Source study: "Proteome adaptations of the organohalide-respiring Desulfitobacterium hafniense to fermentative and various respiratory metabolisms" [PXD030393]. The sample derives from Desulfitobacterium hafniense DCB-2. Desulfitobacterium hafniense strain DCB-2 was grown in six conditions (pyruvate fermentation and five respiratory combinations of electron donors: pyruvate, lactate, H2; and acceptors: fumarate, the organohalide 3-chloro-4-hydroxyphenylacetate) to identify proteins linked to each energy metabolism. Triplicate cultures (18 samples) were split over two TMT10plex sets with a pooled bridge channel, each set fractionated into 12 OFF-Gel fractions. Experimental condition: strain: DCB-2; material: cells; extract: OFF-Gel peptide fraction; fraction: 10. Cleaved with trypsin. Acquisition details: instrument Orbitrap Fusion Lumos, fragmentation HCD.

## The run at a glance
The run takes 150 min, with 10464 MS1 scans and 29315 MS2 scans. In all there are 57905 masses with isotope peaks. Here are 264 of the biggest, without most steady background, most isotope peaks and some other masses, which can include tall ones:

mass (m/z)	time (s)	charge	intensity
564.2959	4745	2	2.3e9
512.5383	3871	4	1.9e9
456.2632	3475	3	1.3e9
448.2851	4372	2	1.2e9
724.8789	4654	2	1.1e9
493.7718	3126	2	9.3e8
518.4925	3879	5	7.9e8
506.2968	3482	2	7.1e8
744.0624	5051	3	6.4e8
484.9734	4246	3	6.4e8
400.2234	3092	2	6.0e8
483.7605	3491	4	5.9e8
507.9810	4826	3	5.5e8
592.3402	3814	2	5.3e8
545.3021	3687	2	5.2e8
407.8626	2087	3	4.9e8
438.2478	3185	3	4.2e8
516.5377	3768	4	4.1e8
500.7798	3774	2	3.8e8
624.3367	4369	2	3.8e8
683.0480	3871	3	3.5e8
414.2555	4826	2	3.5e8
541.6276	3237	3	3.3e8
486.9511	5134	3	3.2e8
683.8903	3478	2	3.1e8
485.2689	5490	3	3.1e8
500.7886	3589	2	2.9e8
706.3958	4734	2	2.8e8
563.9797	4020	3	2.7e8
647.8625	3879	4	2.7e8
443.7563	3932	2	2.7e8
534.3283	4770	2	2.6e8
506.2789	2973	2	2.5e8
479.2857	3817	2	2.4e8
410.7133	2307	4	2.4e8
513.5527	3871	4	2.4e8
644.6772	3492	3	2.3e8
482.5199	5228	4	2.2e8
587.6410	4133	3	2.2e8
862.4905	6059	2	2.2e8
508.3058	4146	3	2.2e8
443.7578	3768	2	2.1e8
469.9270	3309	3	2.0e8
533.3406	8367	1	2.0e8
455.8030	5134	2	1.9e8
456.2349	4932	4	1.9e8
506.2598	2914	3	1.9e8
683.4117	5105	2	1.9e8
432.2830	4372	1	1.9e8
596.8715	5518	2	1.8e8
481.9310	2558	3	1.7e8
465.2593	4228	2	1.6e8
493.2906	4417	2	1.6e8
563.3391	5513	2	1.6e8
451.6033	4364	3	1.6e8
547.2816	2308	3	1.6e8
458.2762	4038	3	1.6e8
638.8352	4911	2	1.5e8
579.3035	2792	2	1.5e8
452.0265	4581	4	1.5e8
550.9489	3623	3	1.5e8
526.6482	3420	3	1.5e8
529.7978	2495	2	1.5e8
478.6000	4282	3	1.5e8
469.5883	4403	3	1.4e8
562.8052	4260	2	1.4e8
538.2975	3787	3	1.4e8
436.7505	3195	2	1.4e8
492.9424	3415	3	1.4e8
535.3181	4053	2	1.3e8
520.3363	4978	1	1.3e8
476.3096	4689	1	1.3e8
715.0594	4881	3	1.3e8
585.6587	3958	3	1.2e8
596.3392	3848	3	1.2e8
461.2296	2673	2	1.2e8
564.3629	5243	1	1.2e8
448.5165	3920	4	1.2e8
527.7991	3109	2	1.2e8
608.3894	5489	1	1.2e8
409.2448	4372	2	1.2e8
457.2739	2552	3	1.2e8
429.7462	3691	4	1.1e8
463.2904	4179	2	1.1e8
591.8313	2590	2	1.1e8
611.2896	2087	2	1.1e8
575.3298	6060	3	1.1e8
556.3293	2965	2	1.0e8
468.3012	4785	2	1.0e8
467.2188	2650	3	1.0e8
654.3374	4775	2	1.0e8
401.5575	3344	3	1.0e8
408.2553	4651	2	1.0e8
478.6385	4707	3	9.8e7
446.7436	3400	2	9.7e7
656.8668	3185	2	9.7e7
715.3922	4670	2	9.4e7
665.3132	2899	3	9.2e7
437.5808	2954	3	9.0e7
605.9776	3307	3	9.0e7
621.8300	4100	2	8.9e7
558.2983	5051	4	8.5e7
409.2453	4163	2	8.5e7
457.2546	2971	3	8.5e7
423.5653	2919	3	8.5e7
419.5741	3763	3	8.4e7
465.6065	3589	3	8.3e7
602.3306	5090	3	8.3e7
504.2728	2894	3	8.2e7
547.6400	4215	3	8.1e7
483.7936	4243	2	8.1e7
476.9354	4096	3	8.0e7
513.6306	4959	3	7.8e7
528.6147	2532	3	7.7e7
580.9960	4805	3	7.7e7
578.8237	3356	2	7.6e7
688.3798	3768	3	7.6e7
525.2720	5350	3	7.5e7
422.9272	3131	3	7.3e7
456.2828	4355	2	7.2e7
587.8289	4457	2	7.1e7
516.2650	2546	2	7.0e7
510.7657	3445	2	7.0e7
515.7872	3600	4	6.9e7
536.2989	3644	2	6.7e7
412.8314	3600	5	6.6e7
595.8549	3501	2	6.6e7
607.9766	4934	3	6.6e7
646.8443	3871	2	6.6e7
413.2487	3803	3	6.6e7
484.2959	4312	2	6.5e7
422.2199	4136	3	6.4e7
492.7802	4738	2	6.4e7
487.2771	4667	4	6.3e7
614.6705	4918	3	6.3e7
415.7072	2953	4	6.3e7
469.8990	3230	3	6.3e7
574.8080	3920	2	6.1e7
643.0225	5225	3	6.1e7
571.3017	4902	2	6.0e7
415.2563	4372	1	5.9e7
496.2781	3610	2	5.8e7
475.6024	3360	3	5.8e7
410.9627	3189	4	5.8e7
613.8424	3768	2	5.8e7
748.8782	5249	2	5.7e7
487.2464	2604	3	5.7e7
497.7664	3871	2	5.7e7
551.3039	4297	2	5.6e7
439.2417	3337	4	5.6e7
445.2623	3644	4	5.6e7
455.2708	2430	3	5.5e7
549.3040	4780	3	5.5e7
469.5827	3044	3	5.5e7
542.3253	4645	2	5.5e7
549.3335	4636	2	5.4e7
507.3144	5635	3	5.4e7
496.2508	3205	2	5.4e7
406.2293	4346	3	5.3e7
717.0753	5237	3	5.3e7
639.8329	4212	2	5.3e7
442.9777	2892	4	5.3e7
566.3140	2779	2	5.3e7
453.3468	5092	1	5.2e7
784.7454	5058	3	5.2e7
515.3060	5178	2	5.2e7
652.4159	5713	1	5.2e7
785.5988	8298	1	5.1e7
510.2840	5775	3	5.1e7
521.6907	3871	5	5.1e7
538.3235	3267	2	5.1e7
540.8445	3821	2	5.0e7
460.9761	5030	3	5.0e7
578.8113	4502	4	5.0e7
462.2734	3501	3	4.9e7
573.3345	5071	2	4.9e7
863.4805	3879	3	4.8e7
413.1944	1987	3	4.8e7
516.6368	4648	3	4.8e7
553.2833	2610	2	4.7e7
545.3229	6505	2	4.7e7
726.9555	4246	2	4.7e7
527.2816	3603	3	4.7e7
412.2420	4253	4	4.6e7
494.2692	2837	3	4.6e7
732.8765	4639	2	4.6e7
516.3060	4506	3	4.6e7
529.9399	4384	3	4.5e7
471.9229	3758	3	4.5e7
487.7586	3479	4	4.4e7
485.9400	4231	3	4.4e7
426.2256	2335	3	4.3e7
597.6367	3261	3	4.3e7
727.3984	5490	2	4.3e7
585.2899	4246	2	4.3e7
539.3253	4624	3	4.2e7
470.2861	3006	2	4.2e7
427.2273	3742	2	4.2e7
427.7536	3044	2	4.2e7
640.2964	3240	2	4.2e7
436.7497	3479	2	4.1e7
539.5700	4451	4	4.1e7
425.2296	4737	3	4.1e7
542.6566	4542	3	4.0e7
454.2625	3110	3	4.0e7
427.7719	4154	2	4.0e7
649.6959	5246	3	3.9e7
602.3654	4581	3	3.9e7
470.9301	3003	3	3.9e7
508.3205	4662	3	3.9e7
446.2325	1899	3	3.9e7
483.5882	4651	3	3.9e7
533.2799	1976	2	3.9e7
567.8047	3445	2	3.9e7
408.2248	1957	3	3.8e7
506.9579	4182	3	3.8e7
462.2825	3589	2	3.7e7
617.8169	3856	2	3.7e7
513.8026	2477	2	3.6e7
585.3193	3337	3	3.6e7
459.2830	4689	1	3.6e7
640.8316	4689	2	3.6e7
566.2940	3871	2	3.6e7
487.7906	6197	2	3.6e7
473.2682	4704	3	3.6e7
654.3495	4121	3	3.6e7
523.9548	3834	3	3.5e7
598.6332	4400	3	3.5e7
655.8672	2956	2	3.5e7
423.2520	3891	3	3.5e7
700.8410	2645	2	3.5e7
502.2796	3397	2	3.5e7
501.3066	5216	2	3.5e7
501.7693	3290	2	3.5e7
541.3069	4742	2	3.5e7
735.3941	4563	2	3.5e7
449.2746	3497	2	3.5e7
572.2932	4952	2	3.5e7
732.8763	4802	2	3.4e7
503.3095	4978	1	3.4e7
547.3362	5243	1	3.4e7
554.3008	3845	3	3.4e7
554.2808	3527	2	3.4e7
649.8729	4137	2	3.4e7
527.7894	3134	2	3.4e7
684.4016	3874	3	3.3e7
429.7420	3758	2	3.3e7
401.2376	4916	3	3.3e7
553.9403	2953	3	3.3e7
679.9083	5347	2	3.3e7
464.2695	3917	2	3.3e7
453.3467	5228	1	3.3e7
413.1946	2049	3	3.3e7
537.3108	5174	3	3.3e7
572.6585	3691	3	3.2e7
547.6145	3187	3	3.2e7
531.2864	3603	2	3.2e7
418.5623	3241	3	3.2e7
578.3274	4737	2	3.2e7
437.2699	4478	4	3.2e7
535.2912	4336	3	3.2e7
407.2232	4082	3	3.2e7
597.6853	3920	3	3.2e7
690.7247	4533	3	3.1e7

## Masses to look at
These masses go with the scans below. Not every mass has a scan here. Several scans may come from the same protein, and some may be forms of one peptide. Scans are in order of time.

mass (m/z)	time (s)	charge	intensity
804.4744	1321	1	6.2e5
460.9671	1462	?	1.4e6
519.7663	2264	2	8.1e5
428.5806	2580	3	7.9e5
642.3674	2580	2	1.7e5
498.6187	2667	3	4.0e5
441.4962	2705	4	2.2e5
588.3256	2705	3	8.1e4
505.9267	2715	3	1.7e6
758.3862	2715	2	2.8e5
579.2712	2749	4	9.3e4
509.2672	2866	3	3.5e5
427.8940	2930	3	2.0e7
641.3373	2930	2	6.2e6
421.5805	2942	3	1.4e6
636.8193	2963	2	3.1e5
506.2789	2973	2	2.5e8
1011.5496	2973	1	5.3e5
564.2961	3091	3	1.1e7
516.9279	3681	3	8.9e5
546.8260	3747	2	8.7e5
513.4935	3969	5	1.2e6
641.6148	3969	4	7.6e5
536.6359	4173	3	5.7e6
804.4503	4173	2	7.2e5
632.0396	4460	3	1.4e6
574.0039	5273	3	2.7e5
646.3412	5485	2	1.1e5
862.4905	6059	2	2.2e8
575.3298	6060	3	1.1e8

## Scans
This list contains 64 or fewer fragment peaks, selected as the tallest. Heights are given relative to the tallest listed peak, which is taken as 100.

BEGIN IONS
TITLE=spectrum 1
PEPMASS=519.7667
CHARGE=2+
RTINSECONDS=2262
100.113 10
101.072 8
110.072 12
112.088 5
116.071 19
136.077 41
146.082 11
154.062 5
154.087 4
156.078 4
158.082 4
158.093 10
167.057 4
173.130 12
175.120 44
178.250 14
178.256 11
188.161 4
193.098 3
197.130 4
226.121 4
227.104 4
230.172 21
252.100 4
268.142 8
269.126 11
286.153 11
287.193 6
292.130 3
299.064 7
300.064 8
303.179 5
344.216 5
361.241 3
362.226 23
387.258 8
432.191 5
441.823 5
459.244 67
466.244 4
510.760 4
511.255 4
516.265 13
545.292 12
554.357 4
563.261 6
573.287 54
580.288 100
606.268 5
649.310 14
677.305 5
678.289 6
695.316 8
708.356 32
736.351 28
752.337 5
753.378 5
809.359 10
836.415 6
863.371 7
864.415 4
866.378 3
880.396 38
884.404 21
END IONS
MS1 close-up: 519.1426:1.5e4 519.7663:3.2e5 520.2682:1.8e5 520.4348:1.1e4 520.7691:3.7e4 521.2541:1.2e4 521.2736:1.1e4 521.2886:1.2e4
Peak identities:
ion	m/z
y1	175.120
y2	303.179
y3	466.244
y5	580.288
y6	695.316
y7	752.337
b1	287.193
b2	344.216
b3	459.244
b4	516.265
b5	573.287
b6	736.351
b7	864.415
y1-NH3	158.093
y2-NH3	286.153
y5-NH3	563.261
y6-NH3	678.289
a5	545.292
a6	708.356
a7	836.415
precursor-H2O++	510.760
precursor-NH3++	511.255
int YQ	292.130
Imm-Q	101.072
Imm-R-NH3	112.088
Imm-Y	136.077
tag ion	230.172
Potential peptides:
- (+229.16)-GGN(+0.98)GGYQR: very strong, 99%
Source protein: Uncharacterized protein (Dhaf_0281, B8G0T0)

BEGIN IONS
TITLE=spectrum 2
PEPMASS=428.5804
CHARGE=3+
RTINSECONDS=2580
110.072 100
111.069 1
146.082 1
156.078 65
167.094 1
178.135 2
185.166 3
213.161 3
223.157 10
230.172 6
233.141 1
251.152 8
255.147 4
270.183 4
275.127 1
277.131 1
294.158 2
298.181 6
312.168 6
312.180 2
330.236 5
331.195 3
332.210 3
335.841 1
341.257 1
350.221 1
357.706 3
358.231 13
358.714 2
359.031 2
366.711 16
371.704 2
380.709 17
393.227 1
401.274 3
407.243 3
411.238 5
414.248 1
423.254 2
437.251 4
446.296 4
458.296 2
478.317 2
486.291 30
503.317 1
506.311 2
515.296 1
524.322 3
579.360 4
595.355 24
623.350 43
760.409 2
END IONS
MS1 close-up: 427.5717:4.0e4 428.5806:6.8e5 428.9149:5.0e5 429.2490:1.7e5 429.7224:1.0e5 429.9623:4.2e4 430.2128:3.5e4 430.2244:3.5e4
Peak identities:
ion	m/z
y1	156.078
y2	255.147
y3	312.168
y4	411.238
y5	524.322
y6++	331.195
b1	358.231
b3	486.291
b4	623.350
b4++	312.180
b5	760.409
b5++	380.709
b6++	437.251
b8++	515.296
y3-H2O	294.158
y4-H2O	393.227
b5-H2O++	371.704
a1	330.236
a2	401.274
a3	458.296
a4	595.355
int LV-CO	185.166
int LV	213.161
int HL-CO	223.157
int HL	251.152
int LVG	270.183
int HH	275.127
int HLV	350.221
int HLVG	407.243
Imm-H	110.072
tag ion	230.172
Potential peptides:
- (+229.16)-QAGHHLVGVH: very strong, 99%
Source protein: NAD-dependent glycerol-3-phosphate dehydrogenase domain protein (Dhaf_0154, B8FZD9)

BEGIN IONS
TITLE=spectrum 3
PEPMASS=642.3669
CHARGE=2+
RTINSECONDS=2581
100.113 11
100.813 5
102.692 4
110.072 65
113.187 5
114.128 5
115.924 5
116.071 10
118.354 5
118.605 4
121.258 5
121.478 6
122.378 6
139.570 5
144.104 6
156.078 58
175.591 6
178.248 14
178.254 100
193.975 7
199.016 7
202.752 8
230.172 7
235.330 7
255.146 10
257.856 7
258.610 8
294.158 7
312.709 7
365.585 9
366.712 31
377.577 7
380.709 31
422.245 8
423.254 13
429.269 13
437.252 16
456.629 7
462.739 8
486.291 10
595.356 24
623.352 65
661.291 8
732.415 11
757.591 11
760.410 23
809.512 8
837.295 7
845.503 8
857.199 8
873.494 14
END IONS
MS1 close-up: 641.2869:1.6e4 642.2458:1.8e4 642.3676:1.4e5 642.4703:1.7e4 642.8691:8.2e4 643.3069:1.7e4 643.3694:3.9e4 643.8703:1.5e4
The same neutral mass as scan 2, at another charge and at about the same time. The peaks in common include that scan's b3, b4, b5, b5++, b6++, y1 and y2.
Peak identities:
ion	m/z
y1	156.078
y2	255.146
b2	429.269
b3	486.291
b4	623.352
b5	760.410
b5++	380.709
b6	873.494
b6++	437.252
y3-H2O	294.158
a4	595.356
a5	732.415
a6	845.503
Imm-H	110.072
tag ion	230.172
Potential peptides:
- (+229.16)-QAGHHLVGVH: very strong, 99%
Source protein: NAD-dependent glycerol-3-phosphate dehydrogenase domain protein (Dhaf_0154, B8FZD9)

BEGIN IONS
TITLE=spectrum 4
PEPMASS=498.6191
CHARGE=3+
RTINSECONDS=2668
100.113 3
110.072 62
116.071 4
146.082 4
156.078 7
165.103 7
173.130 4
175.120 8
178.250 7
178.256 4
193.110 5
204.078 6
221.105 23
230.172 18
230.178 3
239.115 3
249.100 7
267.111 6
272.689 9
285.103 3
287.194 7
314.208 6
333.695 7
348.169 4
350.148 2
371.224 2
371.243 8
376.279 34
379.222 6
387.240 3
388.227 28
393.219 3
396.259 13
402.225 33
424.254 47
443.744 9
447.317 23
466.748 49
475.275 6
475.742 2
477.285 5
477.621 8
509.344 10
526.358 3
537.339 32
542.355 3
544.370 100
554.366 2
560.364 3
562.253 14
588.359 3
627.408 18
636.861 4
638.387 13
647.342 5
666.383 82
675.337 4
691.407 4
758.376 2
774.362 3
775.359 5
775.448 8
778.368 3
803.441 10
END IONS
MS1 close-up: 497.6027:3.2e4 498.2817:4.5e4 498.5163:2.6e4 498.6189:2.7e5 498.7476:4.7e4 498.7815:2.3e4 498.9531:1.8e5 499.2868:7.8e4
Peak identities:
ion	m/z
y1	376.279
y2	447.317
y3	544.370
y3++	272.689
y4	691.407
b1	287.194
b2	424.254
b3	537.339
b4	666.383
b4++	333.695
b5	803.441
b5++	402.225
b6++	475.742
y3-H2O	526.358
y4-CH4SO	627.408
b5-H2O++	393.219
a2	396.259
a3	509.344
a4	638.387
a5	775.448
precursor-CH4SO+++	477.285
int EH-CO	239.115
int EH-H2O	249.100
int EH	267.111
int HM(+15.99)	285.103
Imm-H	110.072
tag ion	230.172
precursor-CH4SO+++ 13C	477.621
Potential peptides:
- (+229.16)-GHLEHM(+15.99)PAK(+229.16): very strong, 99%
Source protein: NAD-dependent glycerol-3-phosphate dehydrogenase domain protein (Dhaf_0154, B8FZD9)

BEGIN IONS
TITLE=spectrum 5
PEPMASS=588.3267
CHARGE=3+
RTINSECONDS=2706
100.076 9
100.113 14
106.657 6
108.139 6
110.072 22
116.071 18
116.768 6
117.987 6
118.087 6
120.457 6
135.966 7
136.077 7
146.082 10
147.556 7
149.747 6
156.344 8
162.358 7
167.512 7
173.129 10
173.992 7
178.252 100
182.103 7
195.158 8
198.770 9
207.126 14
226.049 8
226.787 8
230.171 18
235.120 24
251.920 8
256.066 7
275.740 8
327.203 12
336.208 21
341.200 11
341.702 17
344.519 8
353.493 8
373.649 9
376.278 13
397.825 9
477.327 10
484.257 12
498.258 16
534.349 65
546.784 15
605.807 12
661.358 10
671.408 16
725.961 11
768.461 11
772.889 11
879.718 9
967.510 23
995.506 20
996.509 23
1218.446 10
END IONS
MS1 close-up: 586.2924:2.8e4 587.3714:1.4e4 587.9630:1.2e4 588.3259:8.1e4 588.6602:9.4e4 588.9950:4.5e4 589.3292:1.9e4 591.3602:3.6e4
Peak identities:
ion	m/z
y1	376.278
y2	477.327
y3	534.349
y4	671.408
y4++	336.208
y5	768.461
b6	995.506
b6++	498.258
b7++	546.784
y4-H2O++	327.203
y7-NH3	967.510
y7-NH3++	484.257
b3-NH3	661.358
Imm-H	110.072
Imm-Y	136.077
tag ion	230.171
b6 13C	996.509
Potential peptides:
- (+229.16)-RYETSEPHGTK(+229.16): very strong, 98%
Source protein: HAD superfamily (Subfamily IIIA) phosphatase, TIGR01668 (Dhaf_3538, B8FQ95)

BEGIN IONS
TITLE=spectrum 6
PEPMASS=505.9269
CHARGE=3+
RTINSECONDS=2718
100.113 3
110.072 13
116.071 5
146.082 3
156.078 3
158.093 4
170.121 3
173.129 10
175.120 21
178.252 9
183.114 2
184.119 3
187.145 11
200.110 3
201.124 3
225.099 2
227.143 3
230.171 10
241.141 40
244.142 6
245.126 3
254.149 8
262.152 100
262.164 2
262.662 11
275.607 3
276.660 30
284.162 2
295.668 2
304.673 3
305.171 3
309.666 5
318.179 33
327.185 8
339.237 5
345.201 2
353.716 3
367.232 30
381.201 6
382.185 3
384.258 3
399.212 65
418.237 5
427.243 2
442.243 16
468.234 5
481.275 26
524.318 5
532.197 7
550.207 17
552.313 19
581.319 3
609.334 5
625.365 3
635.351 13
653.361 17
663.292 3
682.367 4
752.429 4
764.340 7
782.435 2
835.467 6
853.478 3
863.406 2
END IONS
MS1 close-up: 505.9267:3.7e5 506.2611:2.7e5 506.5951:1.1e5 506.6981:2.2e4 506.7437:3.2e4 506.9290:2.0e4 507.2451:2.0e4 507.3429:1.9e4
Peak identities:
ion	m/z
y1	175.120
y2	262.152
y3	399.212
y3++	200.110
y4	550.207
y4++	275.607
y5	663.292
y6	764.340
y7	863.406
b1	367.232
b1++	184.119
b2	481.275
b2++	241.141
b3	552.313
b3++	276.660
b4	653.361
b4++	327.185
b5	752.429
b6	853.478
b6++	427.243
y1-NH3	158.093
y2-H2O	244.142
y2-NH3	245.126
y3-H2O	381.201
y3-NH3	382.185
y4-H2O	532.197
b4-H2O	635.351
b4-H2O++	318.179
b6-H2O	835.467
b6-H2O++	418.237
a1	339.237
a3	524.318
a4	625.365
int TV-CO	173.129
int TV-H2O	183.114
int TV	201.124
int HS	225.099
Imm-H	110.072
tag ion	230.171
Potential peptides:
- (+229.16)-HNATVTIC(+47.98)HSR: strong, 90%
Source protein: Bifunctional protein FolD 2 (folD2, Q24UZ7)

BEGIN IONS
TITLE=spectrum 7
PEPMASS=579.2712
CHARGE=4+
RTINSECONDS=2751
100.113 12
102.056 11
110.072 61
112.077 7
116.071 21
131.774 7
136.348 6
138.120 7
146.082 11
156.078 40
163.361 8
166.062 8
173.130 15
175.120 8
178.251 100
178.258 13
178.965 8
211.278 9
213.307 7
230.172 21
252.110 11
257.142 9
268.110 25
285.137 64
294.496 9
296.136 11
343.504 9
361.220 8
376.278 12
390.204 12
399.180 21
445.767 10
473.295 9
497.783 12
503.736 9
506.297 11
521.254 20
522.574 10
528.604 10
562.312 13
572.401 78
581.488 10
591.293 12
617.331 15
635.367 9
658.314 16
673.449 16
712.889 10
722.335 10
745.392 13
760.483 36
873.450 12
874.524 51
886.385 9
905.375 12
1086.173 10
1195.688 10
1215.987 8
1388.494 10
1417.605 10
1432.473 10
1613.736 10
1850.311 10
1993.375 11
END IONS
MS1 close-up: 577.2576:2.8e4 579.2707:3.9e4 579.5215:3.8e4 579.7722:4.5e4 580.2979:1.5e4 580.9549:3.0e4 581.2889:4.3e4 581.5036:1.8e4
Peak identities:
ion	m/z
y1	175.120
y3	361.220
y4	521.254
y5	658.314
y7	905.375
b1	390.204
b3	617.331
b4	745.392
b5	873.450
b8++	591.293
Imm-E	102.056
Imm-H	110.072
tag ion	230.172
Potential peptides:
- (+229.16)-C(+57.02)LNQQHNGVEC(+57.02)SHC(+57.02)VSR: very strong, 99%
Source protein: Ferredoxin (Dhaf_4221, B8FUF8)

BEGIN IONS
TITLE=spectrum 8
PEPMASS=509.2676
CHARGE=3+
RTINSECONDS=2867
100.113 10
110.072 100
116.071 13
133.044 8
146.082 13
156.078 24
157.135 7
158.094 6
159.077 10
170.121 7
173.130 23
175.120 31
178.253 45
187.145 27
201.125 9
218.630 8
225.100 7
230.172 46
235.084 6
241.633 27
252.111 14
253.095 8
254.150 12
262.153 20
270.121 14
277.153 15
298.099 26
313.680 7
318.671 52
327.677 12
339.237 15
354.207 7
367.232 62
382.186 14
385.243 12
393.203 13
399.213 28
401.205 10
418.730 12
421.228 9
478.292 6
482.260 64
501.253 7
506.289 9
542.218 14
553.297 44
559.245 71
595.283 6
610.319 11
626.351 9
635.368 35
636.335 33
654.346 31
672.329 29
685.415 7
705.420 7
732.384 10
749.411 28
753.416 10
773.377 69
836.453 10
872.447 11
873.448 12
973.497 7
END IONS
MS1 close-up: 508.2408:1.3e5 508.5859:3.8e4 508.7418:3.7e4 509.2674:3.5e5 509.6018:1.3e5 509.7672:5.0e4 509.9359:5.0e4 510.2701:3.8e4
Compared with scan 6, the neutral mass is about 10.02 Da heavier. The peaks in common include scan 6's b1, y1, y2 and y3.
Peak identities:
ion	m/z
y1	175.120
y2	262.153
y3	399.213
y4	559.245
y5	672.329
y6	773.377
y7	872.447
y8	973.497
b1	367.232
b2	482.260
b2++	241.633
b3	553.297
b3++	277.153
b4	654.346
b4++	327.677
b5	753.416
y1-NH3	158.094
y3-NH3	382.186
y4-NH3	542.218
b4-H2O	636.335
b4-H2O++	318.671
b6-H2O	836.453
b6-H2O++	418.730
a1	339.237
a4	626.351
int TV-CO	173.130
int TV	201.125
int HS	225.100
int C(+57.02)H	298.099
Imm-H	110.072
Imm-C(cam)	133.044
tag ion	230.172
y7 13C	873.448
Potential peptides:
- (+229.16)-HN(+0.98)ATVTIC(+57.02)HSR: very strong, 99%
Source protein: Bifunctional protein FolD 2 (folD2, Q24UZ7)

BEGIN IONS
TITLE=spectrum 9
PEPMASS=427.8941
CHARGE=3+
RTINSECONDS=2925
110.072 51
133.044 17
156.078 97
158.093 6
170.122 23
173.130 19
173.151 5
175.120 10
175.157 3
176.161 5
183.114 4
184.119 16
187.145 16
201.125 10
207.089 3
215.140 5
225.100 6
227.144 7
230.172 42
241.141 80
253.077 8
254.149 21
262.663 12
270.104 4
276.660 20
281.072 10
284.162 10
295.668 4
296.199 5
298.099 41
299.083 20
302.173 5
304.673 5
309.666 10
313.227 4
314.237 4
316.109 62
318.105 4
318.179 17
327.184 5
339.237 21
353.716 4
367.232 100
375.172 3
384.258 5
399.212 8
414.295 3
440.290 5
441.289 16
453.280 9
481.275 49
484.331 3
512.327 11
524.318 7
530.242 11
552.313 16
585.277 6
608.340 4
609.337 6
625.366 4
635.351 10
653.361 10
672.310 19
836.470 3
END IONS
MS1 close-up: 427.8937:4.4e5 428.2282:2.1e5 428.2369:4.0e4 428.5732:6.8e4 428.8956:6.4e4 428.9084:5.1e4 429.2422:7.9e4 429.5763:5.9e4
Relative to scan 6, the neutral mass is about 234.10 Da lighter. Recurring here: scan 6's b1, b1++, b2, b2++, b3, b3++, b4 and b4++. Shifted by that mass: scan 6's y4 to 316.109 (y2 here), y6 to 530.242 (y4 here).
Peak identities:
ion	m/z
y1	156.078
y2	316.109
y4	530.242
b1	367.232
b1++	184.119
b2	481.275
b2++	241.141
b3	552.313
b3++	276.660
b4	653.361
b4++	327.184
y2-H2O	298.099
b4-H2O	635.351
b4-H2O++	318.179
a1	339.237
a2	453.280
a3	524.318
a4	625.366
int TV-CO	173.130
int TV-H2O	183.114
int TI-CO	187.145
int TV	201.125
int TI	215.140
int TVT-H2O	284.162
int TVT	302.173
int TIC(+57.02)	375.172
Imm-H	110.072
Imm-C(cam)	133.044
tag ion	230.172
Potential peptides:
- (+229.16)-HNATVTIC(+57.02)H: very strong, 99%
Source protein: Bifunctional protein FolD 2 (folD2, Q24UZ7)

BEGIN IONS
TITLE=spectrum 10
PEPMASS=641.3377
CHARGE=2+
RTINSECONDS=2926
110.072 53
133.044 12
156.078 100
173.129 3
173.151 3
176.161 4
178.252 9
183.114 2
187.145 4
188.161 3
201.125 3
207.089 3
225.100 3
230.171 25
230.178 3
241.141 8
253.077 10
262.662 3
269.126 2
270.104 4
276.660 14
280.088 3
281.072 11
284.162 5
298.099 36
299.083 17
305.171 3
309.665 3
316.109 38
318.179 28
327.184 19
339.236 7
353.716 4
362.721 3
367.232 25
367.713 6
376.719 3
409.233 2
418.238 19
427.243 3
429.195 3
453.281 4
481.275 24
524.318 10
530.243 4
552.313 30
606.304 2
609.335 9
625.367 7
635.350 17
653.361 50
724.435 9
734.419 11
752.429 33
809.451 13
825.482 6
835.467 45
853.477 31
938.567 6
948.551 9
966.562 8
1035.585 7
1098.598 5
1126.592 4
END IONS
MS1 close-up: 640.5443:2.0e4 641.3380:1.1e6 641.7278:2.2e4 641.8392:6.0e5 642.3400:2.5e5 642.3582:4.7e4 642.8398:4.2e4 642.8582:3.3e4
Same neutral mass as scan 9, in a different charge state and at about the same time. Recurring here: scan 9's b1, b2, b3, b4, b4++, y1, y2 and y4.
Peak identities:
ion	m/z
y1	156.078
y2	316.109
y3	429.195
y4	530.243
b1	367.232
b2	481.275
b3	552.313
b4	653.361
b4++	327.184
b5	752.429
b5++	376.719
b6	853.477
b6++	427.243
b7	966.562
b8	1126.592
y2-H2O	298.099
b4-H2O	635.350
b4-H2O++	318.179
b5-H2O	734.419
b5-H2O++	367.713
b6-H2O	835.467
b6-H2O++	418.238
b7-H2O	948.551
a1	339.236
a2	453.281
a3	524.318
a4	625.367
a5	724.435
a6	825.482
a7	938.567
a8	1098.598
int TV-CO	173.129
int TV-H2O	183.114
int TV	201.125
Imm-H	110.072
Imm-C(cam)	133.044
tag ion	230.171
Potential peptides:
- (+229.16)-HNATVTIC(+57.02)H: very strong, 99%
Source protein: Bifunctional protein FolD 2 (folD2, Q24UZ7)

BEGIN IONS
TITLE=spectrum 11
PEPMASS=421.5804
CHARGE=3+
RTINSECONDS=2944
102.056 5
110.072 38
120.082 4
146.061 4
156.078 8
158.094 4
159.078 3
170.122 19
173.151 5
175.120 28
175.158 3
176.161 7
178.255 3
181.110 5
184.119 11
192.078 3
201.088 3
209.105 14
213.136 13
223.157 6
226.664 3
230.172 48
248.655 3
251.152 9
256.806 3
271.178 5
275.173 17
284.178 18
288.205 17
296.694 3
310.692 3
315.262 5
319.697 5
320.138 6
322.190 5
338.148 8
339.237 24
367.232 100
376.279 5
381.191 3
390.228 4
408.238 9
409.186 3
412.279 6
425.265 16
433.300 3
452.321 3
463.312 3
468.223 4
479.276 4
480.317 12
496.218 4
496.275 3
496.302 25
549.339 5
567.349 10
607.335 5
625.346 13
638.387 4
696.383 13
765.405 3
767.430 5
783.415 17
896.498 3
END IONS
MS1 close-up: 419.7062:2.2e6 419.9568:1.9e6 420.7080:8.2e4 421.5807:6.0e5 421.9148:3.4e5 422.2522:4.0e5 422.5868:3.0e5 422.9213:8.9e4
Peak identities:
ion	m/z
y1	175.120
y2	288.205
y3	425.265
y3++	213.136
y4	496.302
y4++	248.655
y5	625.346
y6	696.383
y7	783.415
y8	896.498
b1	367.232
b1++	184.119
b2	480.317
b3	567.349
b3++	284.178
b4	638.387
b4++	319.697
b5	767.430
y1-NH3	158.094
y2-NH3	271.178
y3-NH3	408.238
y4-NH3	479.276
y5-H2O	607.335
y7-H2O	765.405
b3-H2O	549.339
b3-H2O++	275.173
b4-H2O++	310.692
a1	339.237
a2	452.321
int SA	159.078
int AH-CO	181.110
int AE	201.088
int AH	209.105
int HL-CO	223.157
int HL	251.152
int EAH-H2O	320.138
int AHL	322.190
int EAH	338.148
int AEAH	409.186
Imm-E	102.056
Imm-H	110.072
tag ion	230.172
Potential peptides:
- (+229.16)-HISAEAHLR: very strong, 99%
Source protein: Glycyl-radical enzyme activating protein family (Dhaf_1247, B8G189)

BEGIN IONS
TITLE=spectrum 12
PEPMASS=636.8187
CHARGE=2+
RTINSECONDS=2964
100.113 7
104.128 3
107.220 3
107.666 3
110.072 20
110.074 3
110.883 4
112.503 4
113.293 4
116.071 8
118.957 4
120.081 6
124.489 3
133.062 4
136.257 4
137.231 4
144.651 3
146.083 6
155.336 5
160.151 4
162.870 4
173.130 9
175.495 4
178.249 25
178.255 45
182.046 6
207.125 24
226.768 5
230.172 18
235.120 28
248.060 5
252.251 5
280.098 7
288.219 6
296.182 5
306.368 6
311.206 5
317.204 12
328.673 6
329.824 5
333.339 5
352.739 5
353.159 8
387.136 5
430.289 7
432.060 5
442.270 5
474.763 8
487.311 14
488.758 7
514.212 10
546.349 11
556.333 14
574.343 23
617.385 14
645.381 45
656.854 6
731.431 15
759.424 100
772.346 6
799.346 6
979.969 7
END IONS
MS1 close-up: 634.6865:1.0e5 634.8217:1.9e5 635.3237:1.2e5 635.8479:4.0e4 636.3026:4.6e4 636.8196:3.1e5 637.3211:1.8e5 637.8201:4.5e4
Peak identities:
ion	m/z
y2	280.098
y4	514.212
b1	317.204
b2	430.289
b3	487.311
b4	574.343
b5	645.381
b6	759.424
y3-CH4SO	353.159
b4-H2O	556.333
b8-NH3++	488.758
a4	546.349
a5	617.385
a6	731.431
Imm-H	110.072
tag ion	230.172
Potential peptides:
- (+229.16)-SLGSANPHNM(+15.99): strong, 85%
- (+229.16)-SLGSANPH(+15.99)NM: very weak, 5%
- (+229.16)-SLGSANP(+15.99)HNM: very weak, 5%
These differ only in where the modification sits.
Source protein: Small ribosomal subunit protein uS5 (rpsE, B8G1Y3)

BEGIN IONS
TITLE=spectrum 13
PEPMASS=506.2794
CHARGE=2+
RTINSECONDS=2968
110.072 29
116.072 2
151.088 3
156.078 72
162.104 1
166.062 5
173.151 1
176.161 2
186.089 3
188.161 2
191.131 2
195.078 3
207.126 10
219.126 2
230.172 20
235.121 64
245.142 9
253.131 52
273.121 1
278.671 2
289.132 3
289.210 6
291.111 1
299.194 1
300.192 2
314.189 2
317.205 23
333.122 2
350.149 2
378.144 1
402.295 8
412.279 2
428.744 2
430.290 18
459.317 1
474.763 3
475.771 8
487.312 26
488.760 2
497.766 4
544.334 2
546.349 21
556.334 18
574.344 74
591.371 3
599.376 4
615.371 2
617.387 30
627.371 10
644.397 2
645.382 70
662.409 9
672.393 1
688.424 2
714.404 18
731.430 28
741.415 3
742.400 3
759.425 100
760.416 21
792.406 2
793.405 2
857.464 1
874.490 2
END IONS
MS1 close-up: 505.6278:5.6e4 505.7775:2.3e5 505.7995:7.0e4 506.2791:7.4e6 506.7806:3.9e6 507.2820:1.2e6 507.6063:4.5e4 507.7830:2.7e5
Against scan 12, this peptide measures about 261.08 Da lighter. The peaks in common include that scan's b1, b2, b3, b4, b5 and b6. Shifted by that mass: scan 12's y4 to 253.131 (y2 here).
Peak identities:
ion	m/z
y1	156.078
y2	253.131
b1	317.205
b2	430.290
b3	487.312
b4	574.344
b5	645.382
b6	759.425
y2-H2O	235.121
y3-NH3	350.149
b2-H2O	412.279
b4-H2O	556.334
b5-H2O	627.371
b6-H2O	741.415
b6-NH3	742.400
a1	289.210
a2	402.295
a3	459.317
a4	546.349
a5	617.387
a6	731.430
precursor-NH3++	497.766
int AN	186.089
int SAN	273.121
Imm-H	110.072
tag ion	230.172
Potential peptides:
- (+229.16)-SLGSANPH: very strong, 99%
Source protein: Small ribosomal subunit protein uS5 (rpsE, B8G1Y3)

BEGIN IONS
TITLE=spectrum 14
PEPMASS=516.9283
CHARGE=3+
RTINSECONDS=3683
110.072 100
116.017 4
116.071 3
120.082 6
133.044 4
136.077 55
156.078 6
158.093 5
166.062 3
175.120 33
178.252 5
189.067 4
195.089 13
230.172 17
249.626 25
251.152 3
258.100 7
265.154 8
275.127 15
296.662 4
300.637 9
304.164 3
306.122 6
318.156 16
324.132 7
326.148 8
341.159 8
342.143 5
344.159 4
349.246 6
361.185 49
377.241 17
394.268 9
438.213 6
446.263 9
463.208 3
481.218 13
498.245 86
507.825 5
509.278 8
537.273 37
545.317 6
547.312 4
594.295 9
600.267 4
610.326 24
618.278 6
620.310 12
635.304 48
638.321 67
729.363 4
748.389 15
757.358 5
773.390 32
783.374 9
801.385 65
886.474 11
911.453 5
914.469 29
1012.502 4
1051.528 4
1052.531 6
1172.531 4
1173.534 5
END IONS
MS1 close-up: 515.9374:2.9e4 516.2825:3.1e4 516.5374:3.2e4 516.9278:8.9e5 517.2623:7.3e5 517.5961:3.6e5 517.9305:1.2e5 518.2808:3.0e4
Peak identities:
ion	m/z
y1	175.120
y2	304.164
y3	361.185
y4	498.245
y4++	249.626
y5	635.304
y5++	318.156
y6	748.389
y7	911.453
y8	1012.502
y9	1172.531
b1	377.241
b2	537.273
b3	638.321
b4	801.385
b5	914.469
b6	1051.528
y1-NH3	158.093
y3-NH3	344.159
y4-NH3	481.218
y5-NH3	618.278
b3-H2O	620.310
b4-H2O	783.374
a1	349.246
a2	509.278
a3	610.326
a4	773.390
a5	886.474
int HG	195.089
int LH	251.152
int HH	275.127
int HGE-H2O	306.122
int HGE	324.132
Imm-H	110.072
Imm-F	120.082
Imm-C(cam)	133.044
Imm-Y	136.077
tag ion	230.172
y9 13C	1173.534
Potential peptides:
- (+229.16)-FC(+57.02)TYLHHGER: very strong, 99%
Source protein: NAD-dependent glycerol-3-phosphate dehydrogenase domain protein (Dhaf_0154, B8FZD9)

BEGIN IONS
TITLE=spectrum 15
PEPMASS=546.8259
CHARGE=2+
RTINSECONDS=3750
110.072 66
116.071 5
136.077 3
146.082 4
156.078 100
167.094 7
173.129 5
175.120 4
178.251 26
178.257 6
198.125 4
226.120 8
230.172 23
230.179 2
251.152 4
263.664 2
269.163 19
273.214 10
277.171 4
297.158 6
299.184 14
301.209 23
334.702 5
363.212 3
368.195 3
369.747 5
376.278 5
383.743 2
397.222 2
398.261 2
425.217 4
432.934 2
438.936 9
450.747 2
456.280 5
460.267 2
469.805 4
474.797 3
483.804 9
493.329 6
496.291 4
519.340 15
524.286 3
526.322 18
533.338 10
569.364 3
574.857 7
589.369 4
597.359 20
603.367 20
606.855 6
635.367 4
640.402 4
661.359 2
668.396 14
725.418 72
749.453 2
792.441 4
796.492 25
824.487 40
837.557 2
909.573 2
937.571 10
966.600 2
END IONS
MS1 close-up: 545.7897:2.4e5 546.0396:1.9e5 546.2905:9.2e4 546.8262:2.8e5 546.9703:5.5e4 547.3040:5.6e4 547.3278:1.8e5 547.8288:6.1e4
Peak identities:
ion	m/z
y1	156.078
y2	269.163
y5	496.291
y8	792.441
b1	301.209
b2	398.261
b3	526.322
b4	597.359
b5	668.396
b6	725.418
b7	824.487
b8	937.571
y2-H2O	251.152
a1	273.214
a4	569.364
a5	640.402
a7	796.492
a8	909.573
int PQ-CO	198.125
int PQ	226.120
int PQA	297.158
int PQAA	368.195
int PQAAG	425.217
int PQAAGV	524.286
Imm-H	110.072
tag ion	230.172
Potential peptides:
- (+229.16)-APQAAGVIH: very strong, 99%
Source protein: Ribosome-binding ATPase YchF (ychF, B8G0J5)

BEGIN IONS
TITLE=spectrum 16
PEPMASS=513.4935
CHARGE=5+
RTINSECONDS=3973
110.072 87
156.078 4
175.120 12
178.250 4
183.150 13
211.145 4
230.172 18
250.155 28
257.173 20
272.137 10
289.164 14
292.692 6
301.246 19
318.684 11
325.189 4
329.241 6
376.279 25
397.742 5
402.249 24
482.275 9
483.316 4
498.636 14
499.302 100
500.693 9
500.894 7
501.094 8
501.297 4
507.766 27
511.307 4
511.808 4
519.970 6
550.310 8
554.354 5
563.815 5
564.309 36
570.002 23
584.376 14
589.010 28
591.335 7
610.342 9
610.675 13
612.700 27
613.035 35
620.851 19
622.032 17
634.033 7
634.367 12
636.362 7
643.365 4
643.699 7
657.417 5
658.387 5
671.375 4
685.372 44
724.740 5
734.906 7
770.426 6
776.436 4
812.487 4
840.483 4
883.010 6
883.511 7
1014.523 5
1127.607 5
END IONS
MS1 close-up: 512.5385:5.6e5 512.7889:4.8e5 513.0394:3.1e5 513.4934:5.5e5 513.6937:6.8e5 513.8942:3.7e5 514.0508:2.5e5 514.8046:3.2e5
Peak identities:
ion	m/z
y1	175.120
y2	289.164
y3	402.249
y4	499.302
y4++	250.155
y5	636.362
y5++	318.684
y13+++	564.309
b1	329.241
b10+++	519.970
b12+++	591.335
b13+++	610.342
b14+++	643.365
y2-NH3	272.137
y4-NH3	482.275
b3-CH4SO	483.316
b4-CH4SO	554.354
a1	301.246
precursor-CH4SO^5	500.693
int PI-CO	183.150
int PI	211.145
int PIN	325.189
int PDK(+229.16)D	685.372
Imm-H	110.072
tag ion	230.172
precursor-CH4SO^5 13C	500.894
precursor-CH4SO^5 13C2	501.094
precursor-CH4SO^5 13C3	501.297
b13+++ 13C	610.675
b14+++ 13C	643.699
Potential peptides:
- (+229.16)-VM(+15.99)AAVRPDK(+229.16)DVDGVHPINR: very strong, 99%
Source protein: Bifunctional protein FolD 2 (folD2, Q24UZ7)

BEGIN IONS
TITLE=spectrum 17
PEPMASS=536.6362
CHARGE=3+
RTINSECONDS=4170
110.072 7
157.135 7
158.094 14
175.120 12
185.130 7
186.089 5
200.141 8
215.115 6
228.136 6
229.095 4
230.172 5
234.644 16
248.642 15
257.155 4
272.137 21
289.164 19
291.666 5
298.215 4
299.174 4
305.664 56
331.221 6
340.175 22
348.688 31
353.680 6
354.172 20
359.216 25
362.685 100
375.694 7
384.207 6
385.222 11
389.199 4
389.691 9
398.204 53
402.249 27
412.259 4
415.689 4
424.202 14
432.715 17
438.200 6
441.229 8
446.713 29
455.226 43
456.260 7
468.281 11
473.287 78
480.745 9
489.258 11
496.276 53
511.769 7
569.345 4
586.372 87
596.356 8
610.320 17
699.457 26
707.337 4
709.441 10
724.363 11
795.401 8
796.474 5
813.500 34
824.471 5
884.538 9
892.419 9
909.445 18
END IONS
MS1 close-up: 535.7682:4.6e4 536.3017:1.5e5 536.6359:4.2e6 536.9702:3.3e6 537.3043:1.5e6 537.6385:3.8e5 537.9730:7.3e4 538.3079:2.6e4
Peak identities:
ion	m/z
y1	175.120
y3	289.164
y4	402.249
y5	473.287
y6	586.372
y7	699.457
y8	813.500
y9	884.538
b1	359.216
b2	496.276
b2++	248.642
b3	610.320
b3++	305.664
b4	724.363
b4++	362.685
b5	795.401
b5++	398.204
b6	909.445
b6++	455.226
b7++	511.769
y1-NH3	158.094
y2-NH3	215.115
y3-NH3	272.137
y4-NH3	385.222
y5-NH3	456.260
y6-NH3	569.345
y8-NH3	796.474
b4-NH3	707.337
b4-H2O++	353.680
b4-NH3++	354.172
b5-H2O++	389.199
b5-NH3++	389.691
b6-NH3	892.419
b6-NH3++	446.713
a1	331.221
a2	468.281
int LA-CO	157.135
int LA	185.130
int NA	186.089
int NI-CO	200.141
int NI	228.136
int NN	229.095
int ILA	298.215
int ANI	299.174
int ANIL	412.259
Imm-H	110.072
tag ion	230.172
Potential peptides:
- (+229.16)-EHNNANILALGGR: very strong, 99%
Source protein: Sugar-phosphate isomerase, RpiB/LacA/LacB family (Dhaf_4828, B8FZ71)

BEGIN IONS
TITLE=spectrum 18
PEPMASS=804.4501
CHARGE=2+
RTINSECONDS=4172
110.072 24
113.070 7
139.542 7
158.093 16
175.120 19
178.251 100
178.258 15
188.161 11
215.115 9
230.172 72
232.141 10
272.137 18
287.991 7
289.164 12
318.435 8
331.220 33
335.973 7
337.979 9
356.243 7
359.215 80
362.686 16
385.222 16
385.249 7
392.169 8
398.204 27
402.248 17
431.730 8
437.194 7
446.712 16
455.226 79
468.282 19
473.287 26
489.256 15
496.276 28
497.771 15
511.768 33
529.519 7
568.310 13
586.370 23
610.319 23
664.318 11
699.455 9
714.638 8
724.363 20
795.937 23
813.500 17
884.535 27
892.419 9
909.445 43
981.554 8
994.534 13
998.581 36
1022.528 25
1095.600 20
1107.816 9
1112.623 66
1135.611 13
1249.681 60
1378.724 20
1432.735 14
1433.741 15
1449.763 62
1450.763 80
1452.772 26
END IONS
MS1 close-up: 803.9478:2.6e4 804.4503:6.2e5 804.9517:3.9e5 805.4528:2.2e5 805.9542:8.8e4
The same neutral mass as scan 17, at another charge and at about the same time. Shared peaks include that scan's y1, y3, y4, y5, y6, y7, y8 and y9.
Peak identities:
ion	m/z
y1	175.120
y2	232.141
y3	289.164
y4	402.248
y5	473.287
y6	586.370
y7	699.455
y8	813.500
y9	884.535
y10	998.581
y11	1112.623
y12	1249.681
b1	359.215
b2	496.276
b3	610.319
b4	724.363
b6	909.445
b6++	455.226
b7	1022.528
b7++	511.768
b8	1135.611
b8++	568.310
y1-NH3	158.093
y2-NH3	215.115
y3-NH3	272.137
y4-NH3	385.222
y10-NH3	981.554
y11-NH3	1095.600
b6-NH3	892.419
b6-NH3++	446.712
a1	331.220
a2	468.282
a7	994.534
precursor-NH3++	795.937
int HNNA	437.194
Imm-H	110.072
tag ion	230.172
Potential peptides:
- (+229.16)-EHNNANILALGGR: very strong, 99%
Source protein: Sugar-phosphate isomerase, RpiB/LacA/LacB family (Dhaf_4828, B8FZ71)

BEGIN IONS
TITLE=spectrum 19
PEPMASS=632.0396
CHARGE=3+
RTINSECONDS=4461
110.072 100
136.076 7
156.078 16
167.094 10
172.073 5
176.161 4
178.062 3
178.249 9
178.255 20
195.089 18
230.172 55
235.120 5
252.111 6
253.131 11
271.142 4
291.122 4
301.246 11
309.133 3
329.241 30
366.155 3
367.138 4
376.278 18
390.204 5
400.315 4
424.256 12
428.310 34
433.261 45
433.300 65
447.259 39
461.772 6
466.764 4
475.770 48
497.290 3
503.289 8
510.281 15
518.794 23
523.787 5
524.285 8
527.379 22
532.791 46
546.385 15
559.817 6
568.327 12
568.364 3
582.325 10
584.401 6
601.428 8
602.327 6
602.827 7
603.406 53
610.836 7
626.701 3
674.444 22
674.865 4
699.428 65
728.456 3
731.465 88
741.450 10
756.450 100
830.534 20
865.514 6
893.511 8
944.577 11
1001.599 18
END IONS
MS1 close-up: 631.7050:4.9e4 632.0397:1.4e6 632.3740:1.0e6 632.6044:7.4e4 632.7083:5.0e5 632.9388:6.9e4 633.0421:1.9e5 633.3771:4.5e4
Peak identities:
ion	m/z
y1	376.278
y2	433.300
y3	546.385
y4	603.406
y5	674.444
y6	731.465
y7	830.534
y8	944.577
y9	1001.599
b1	329.241
b2	428.310
b3	527.379
b4	584.401
b5	699.428
b6	756.450
b7	893.511
b7++	447.259
b8++	475.770
b9++	532.791
b10++	582.325
b11++	610.836
b13++	674.865
b8-H2O++	466.764
b9-H2O++	523.787
b11-NH3++	602.327
a1	301.246
a2	400.315
a6	728.456
a7	865.514
int GH-CO	167.094
int GN	172.073
int GH	195.089
int GHG	252.111
int GNV	271.142
int HGN	309.133
int GHGN	366.155
int GDGH	367.138
Imm-H	110.072
tag ion	230.172
b11-NH3++ 13C	602.827
Potential peptides:
- (+229.16)-VVVGDGHGNVGAGLGK(+229.16): very strong, 99%
Source protein: Small ribosomal subunit protein uS5 (rpsE, B8G1Y3)

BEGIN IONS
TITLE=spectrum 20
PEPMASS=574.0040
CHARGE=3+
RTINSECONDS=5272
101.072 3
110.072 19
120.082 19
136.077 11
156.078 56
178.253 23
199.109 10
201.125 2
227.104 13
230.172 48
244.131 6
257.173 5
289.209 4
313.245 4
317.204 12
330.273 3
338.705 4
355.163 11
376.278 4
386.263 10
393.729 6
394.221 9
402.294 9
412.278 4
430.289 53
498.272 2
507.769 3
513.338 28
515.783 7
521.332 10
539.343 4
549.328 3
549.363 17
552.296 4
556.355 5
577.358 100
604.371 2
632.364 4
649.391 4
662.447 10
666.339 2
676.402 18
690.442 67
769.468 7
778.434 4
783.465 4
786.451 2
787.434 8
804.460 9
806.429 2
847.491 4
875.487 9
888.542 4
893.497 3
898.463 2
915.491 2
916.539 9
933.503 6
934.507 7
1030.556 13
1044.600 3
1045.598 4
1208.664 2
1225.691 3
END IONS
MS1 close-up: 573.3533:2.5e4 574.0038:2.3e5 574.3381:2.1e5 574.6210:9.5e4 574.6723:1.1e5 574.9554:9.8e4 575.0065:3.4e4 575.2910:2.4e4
Peak identities:
ion	m/z
y1	156.078
y2	513.338
y2++	257.173
y3	676.402
y3++	338.705
y4	804.460
y5	933.503
y6	1030.556
y6++	515.783
b1	317.204
b2	430.289
b3	577.358
b4	690.442
b6	916.539
b7	1044.600
y4-H2O	786.451
y4-NH3	787.434
y4-NH3++	394.221
y5-H2O	915.491
b2-H2O	412.278
a1	289.209
a2	402.294
a3	549.363
a4	662.447
a6	888.542
int PE-CO	199.109
int PE	227.104
int PEQ	355.163
int YK(+229.16)	521.332
int QYK(+229.16)	649.391
int EQYK(+229.16)	778.434
int PEQYK(+229.16)	875.487
Imm-Q	101.072
Imm-H	110.072
Imm-F	120.082
Imm-Y	136.077
tag ion	230.172
y5 13C	934.507
Potential peptides:
- (+229.16)-SLFLPEQYK(+229.16)H: very strong, 99%
Source protein: O-antigen polymerase (Dhaf_4478, B8FWI1)

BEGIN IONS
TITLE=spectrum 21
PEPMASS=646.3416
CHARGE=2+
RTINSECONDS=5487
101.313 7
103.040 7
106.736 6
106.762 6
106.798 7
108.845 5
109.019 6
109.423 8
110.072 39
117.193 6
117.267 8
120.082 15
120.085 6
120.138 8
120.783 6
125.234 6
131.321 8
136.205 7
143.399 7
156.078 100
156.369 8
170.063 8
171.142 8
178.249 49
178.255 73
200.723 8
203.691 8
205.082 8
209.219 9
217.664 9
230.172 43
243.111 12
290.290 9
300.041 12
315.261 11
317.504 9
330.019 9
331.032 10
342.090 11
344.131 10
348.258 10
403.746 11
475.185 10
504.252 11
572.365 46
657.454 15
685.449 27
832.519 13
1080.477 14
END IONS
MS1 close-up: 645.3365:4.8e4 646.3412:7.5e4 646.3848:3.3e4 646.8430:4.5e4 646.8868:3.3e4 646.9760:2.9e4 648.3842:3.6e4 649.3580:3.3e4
Peak identities:
ion	m/z
y1	156.078
y2	243.111
b3	572.365
b4	685.449
b5	832.519
a1	315.261
a4	657.454
Imm-H	110.072
Imm-F	120.082
tag ion	230.172
Potential peptides:
- (+229.16)-ITQIFC(+57.02)GSH: very strong, 99%
Source protein: Ferredoxin (Dhaf_4221, B8FUF8)

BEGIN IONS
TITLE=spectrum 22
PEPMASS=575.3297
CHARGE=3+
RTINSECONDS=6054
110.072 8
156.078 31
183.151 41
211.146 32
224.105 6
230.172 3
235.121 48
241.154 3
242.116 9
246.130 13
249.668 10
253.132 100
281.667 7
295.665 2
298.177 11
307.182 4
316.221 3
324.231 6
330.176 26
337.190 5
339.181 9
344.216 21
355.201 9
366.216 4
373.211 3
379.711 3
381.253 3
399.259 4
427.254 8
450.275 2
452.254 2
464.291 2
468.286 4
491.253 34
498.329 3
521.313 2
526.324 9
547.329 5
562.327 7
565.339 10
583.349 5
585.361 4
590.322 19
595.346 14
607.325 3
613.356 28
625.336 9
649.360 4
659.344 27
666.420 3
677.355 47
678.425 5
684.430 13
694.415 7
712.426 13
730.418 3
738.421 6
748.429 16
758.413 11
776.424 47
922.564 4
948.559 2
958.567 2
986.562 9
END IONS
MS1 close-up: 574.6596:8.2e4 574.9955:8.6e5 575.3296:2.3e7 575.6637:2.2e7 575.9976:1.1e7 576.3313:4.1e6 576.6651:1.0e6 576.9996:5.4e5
Peak identities:
ion	m/z
y1	156.078
y2	253.132
y3	366.216
y6	625.336
y7	738.421
y9	948.559
b1	344.216
b2	491.253
b3	590.322
b4	677.355
b5	776.424
b7	986.562
y2-H2O	235.121
y6-H2O	607.325
b2-CH4SO	427.254
b3-CH4SO	526.324
b4-CH4SO	613.356
b4-H2O	659.344
b5-CH4SO	712.426
b5-H2O	758.413
b7-CH4SO	922.564
a1	316.221
a3	562.327
a4	649.360
a5	748.429
a7	958.567
int PL-CO	183.151
int PL	211.146
int PLI	324.231
int IGTT	373.211
int PLIG	381.253
int PLIGTT	583.349
Imm-H	110.072
tag ion	230.172
Potential peptides:
- (+229.16)-NM(+15.99)VSVPLIGTTIPH: very strong, 99%
Source protein: Small ribosomal subunit protein uS5 (rpsE, B8G1Y3)

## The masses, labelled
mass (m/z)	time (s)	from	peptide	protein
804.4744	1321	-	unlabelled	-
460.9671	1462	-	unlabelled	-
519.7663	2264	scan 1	(+229.16)-GGN(+0.98)GGYQR	Uncharacterized protein (B8G0T0)
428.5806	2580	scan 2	(+229.16)-QAGHHLVGVH	NAD-dependent glycerol-3-phosphate dehydrogenase domain protein (B8FZD9)
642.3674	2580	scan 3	(+229.16)-QAGHHLVGVH	NAD-dependent glycerol-3-phosphate dehydrogenase domain protein (B8FZD9)
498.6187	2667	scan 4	(+229.16)-GHLEHM(+15.99)PAK(+229.16)	NAD-dependent glycerol-3-phosphate dehydrogenase domain protein (B8FZD9)
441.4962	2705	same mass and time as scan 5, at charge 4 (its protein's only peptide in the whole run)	(+229.16)-RYETSEPHGTK(+229.16)	HAD superfamily (Subfamily IIIA) phosphatase, TIGR01668 (B8FQ95) (rests on one peptide)
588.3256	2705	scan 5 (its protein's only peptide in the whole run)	(+229.16)-RYETSEPHGTK(+229.16)	HAD superfamily (Subfamily IIIA) phosphatase, TIGR01668 (B8FQ95) (rests on one peptide)
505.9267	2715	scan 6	(+229.16)-HNATVTIC(+47.98)HSR	folD2
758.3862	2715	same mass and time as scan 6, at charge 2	(+229.16)-HNATVTIC(+47.98)HSR	folD2
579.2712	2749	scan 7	(+229.16)-C(+57.02)LNQQHNGVEC(+57.02)SHC(+57.02)VSR	Ferredoxin (B8FUF8)
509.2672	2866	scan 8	(+229.16)-HN(+0.98)ATVTIC(+57.02)HSR	folD2
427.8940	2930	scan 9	(+229.16)-HNATVTIC(+57.02)H	folD2
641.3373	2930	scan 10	(+229.16)-HNATVTIC(+57.02)H	folD2
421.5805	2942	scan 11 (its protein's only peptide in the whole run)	(+229.16)-HISAEAHLR	Glycyl-radical enzyme activating protein family (B8G189) (rests on one peptide)
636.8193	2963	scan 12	(+229.16)-SLGSANPHNM(+15.99) (site uncertain)	rpsE
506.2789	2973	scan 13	(+229.16)-SLGSANPH	rpsE
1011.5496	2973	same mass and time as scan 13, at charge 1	(+229.16)-SLGSANPH	rpsE
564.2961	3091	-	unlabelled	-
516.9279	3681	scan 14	(+229.16)-FC(+57.02)TYLHHGER	NAD-dependent glycerol-3-phosphate dehydrogenase domain protein (B8FZD9)
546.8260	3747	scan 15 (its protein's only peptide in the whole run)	(+229.16)-APQAAGVIH	ychF (rests on one peptide)
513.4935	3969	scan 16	(+229.16)-VM(+15.99)AAVRPDK(+229.16)DVDGVHPINR	folD2
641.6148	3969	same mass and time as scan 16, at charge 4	(+229.16)-VM(+15.99)AAVRPDK(+229.16)DVDGVHPINR	folD2
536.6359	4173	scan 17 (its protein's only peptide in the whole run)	(+229.16)-EHNNANILALGGR	Sugar-phosphate isomerase, RpiB/LacA/LacB family (B8FZ71) (rests on one peptide)
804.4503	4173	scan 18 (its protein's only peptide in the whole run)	(+229.16)-EHNNANILALGGR	Sugar-phosphate isomerase, RpiB/LacA/LacB family (B8FZ71) (rests on one peptide)
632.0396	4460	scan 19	(+229.16)-VVVGDGHGNVGAGLGK(+229.16)	rpsE
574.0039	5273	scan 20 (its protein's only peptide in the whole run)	(+229.16)-SLFLPEQYK(+229.16)H	O-antigen polymerase (B8FWI1) (rests on one peptide)
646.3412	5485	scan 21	(+229.16)-ITQIFC(+57.02)GSH	Ferredoxin (B8FUF8)
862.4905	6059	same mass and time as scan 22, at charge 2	(+229.16)-NM(+15.99)VSVPLIGTTIPH	rpsE
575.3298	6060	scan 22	(+229.16)-NM(+15.99)VSVPLIGTTIPH	rpsE

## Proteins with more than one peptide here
- Scans 2, 3, 4 and 14: 3 peptides of NAD-dependent glycerol-3-phosphate dehydrogenase domain protein (Dhaf_0154, B8FZD9). These scans cover residues 21-30, 40-49 and 238-246 of its 292 residues.
- Scans 6, 8, 9, 10 and 16: 3 peptides of Bifunctional protein FolD 2 (folD2, Q24UZ7). These scans cover residues 108-126 and 180-190 of its 284 residues.
- Scans 7 and 21: 2 peptides of Ferredoxin (Dhaf_4221, B8FUF8). These scans cover residues 16-32 and 88-96 of its 383 residues.
- Scans 12, 13, 19 and 22: 4 peptides of Small ribosomal subunit protein uS5 (rpsE, B8G1Y3). These scans cover residues 37-52, 70-83 and 127-136 of its 166 residues.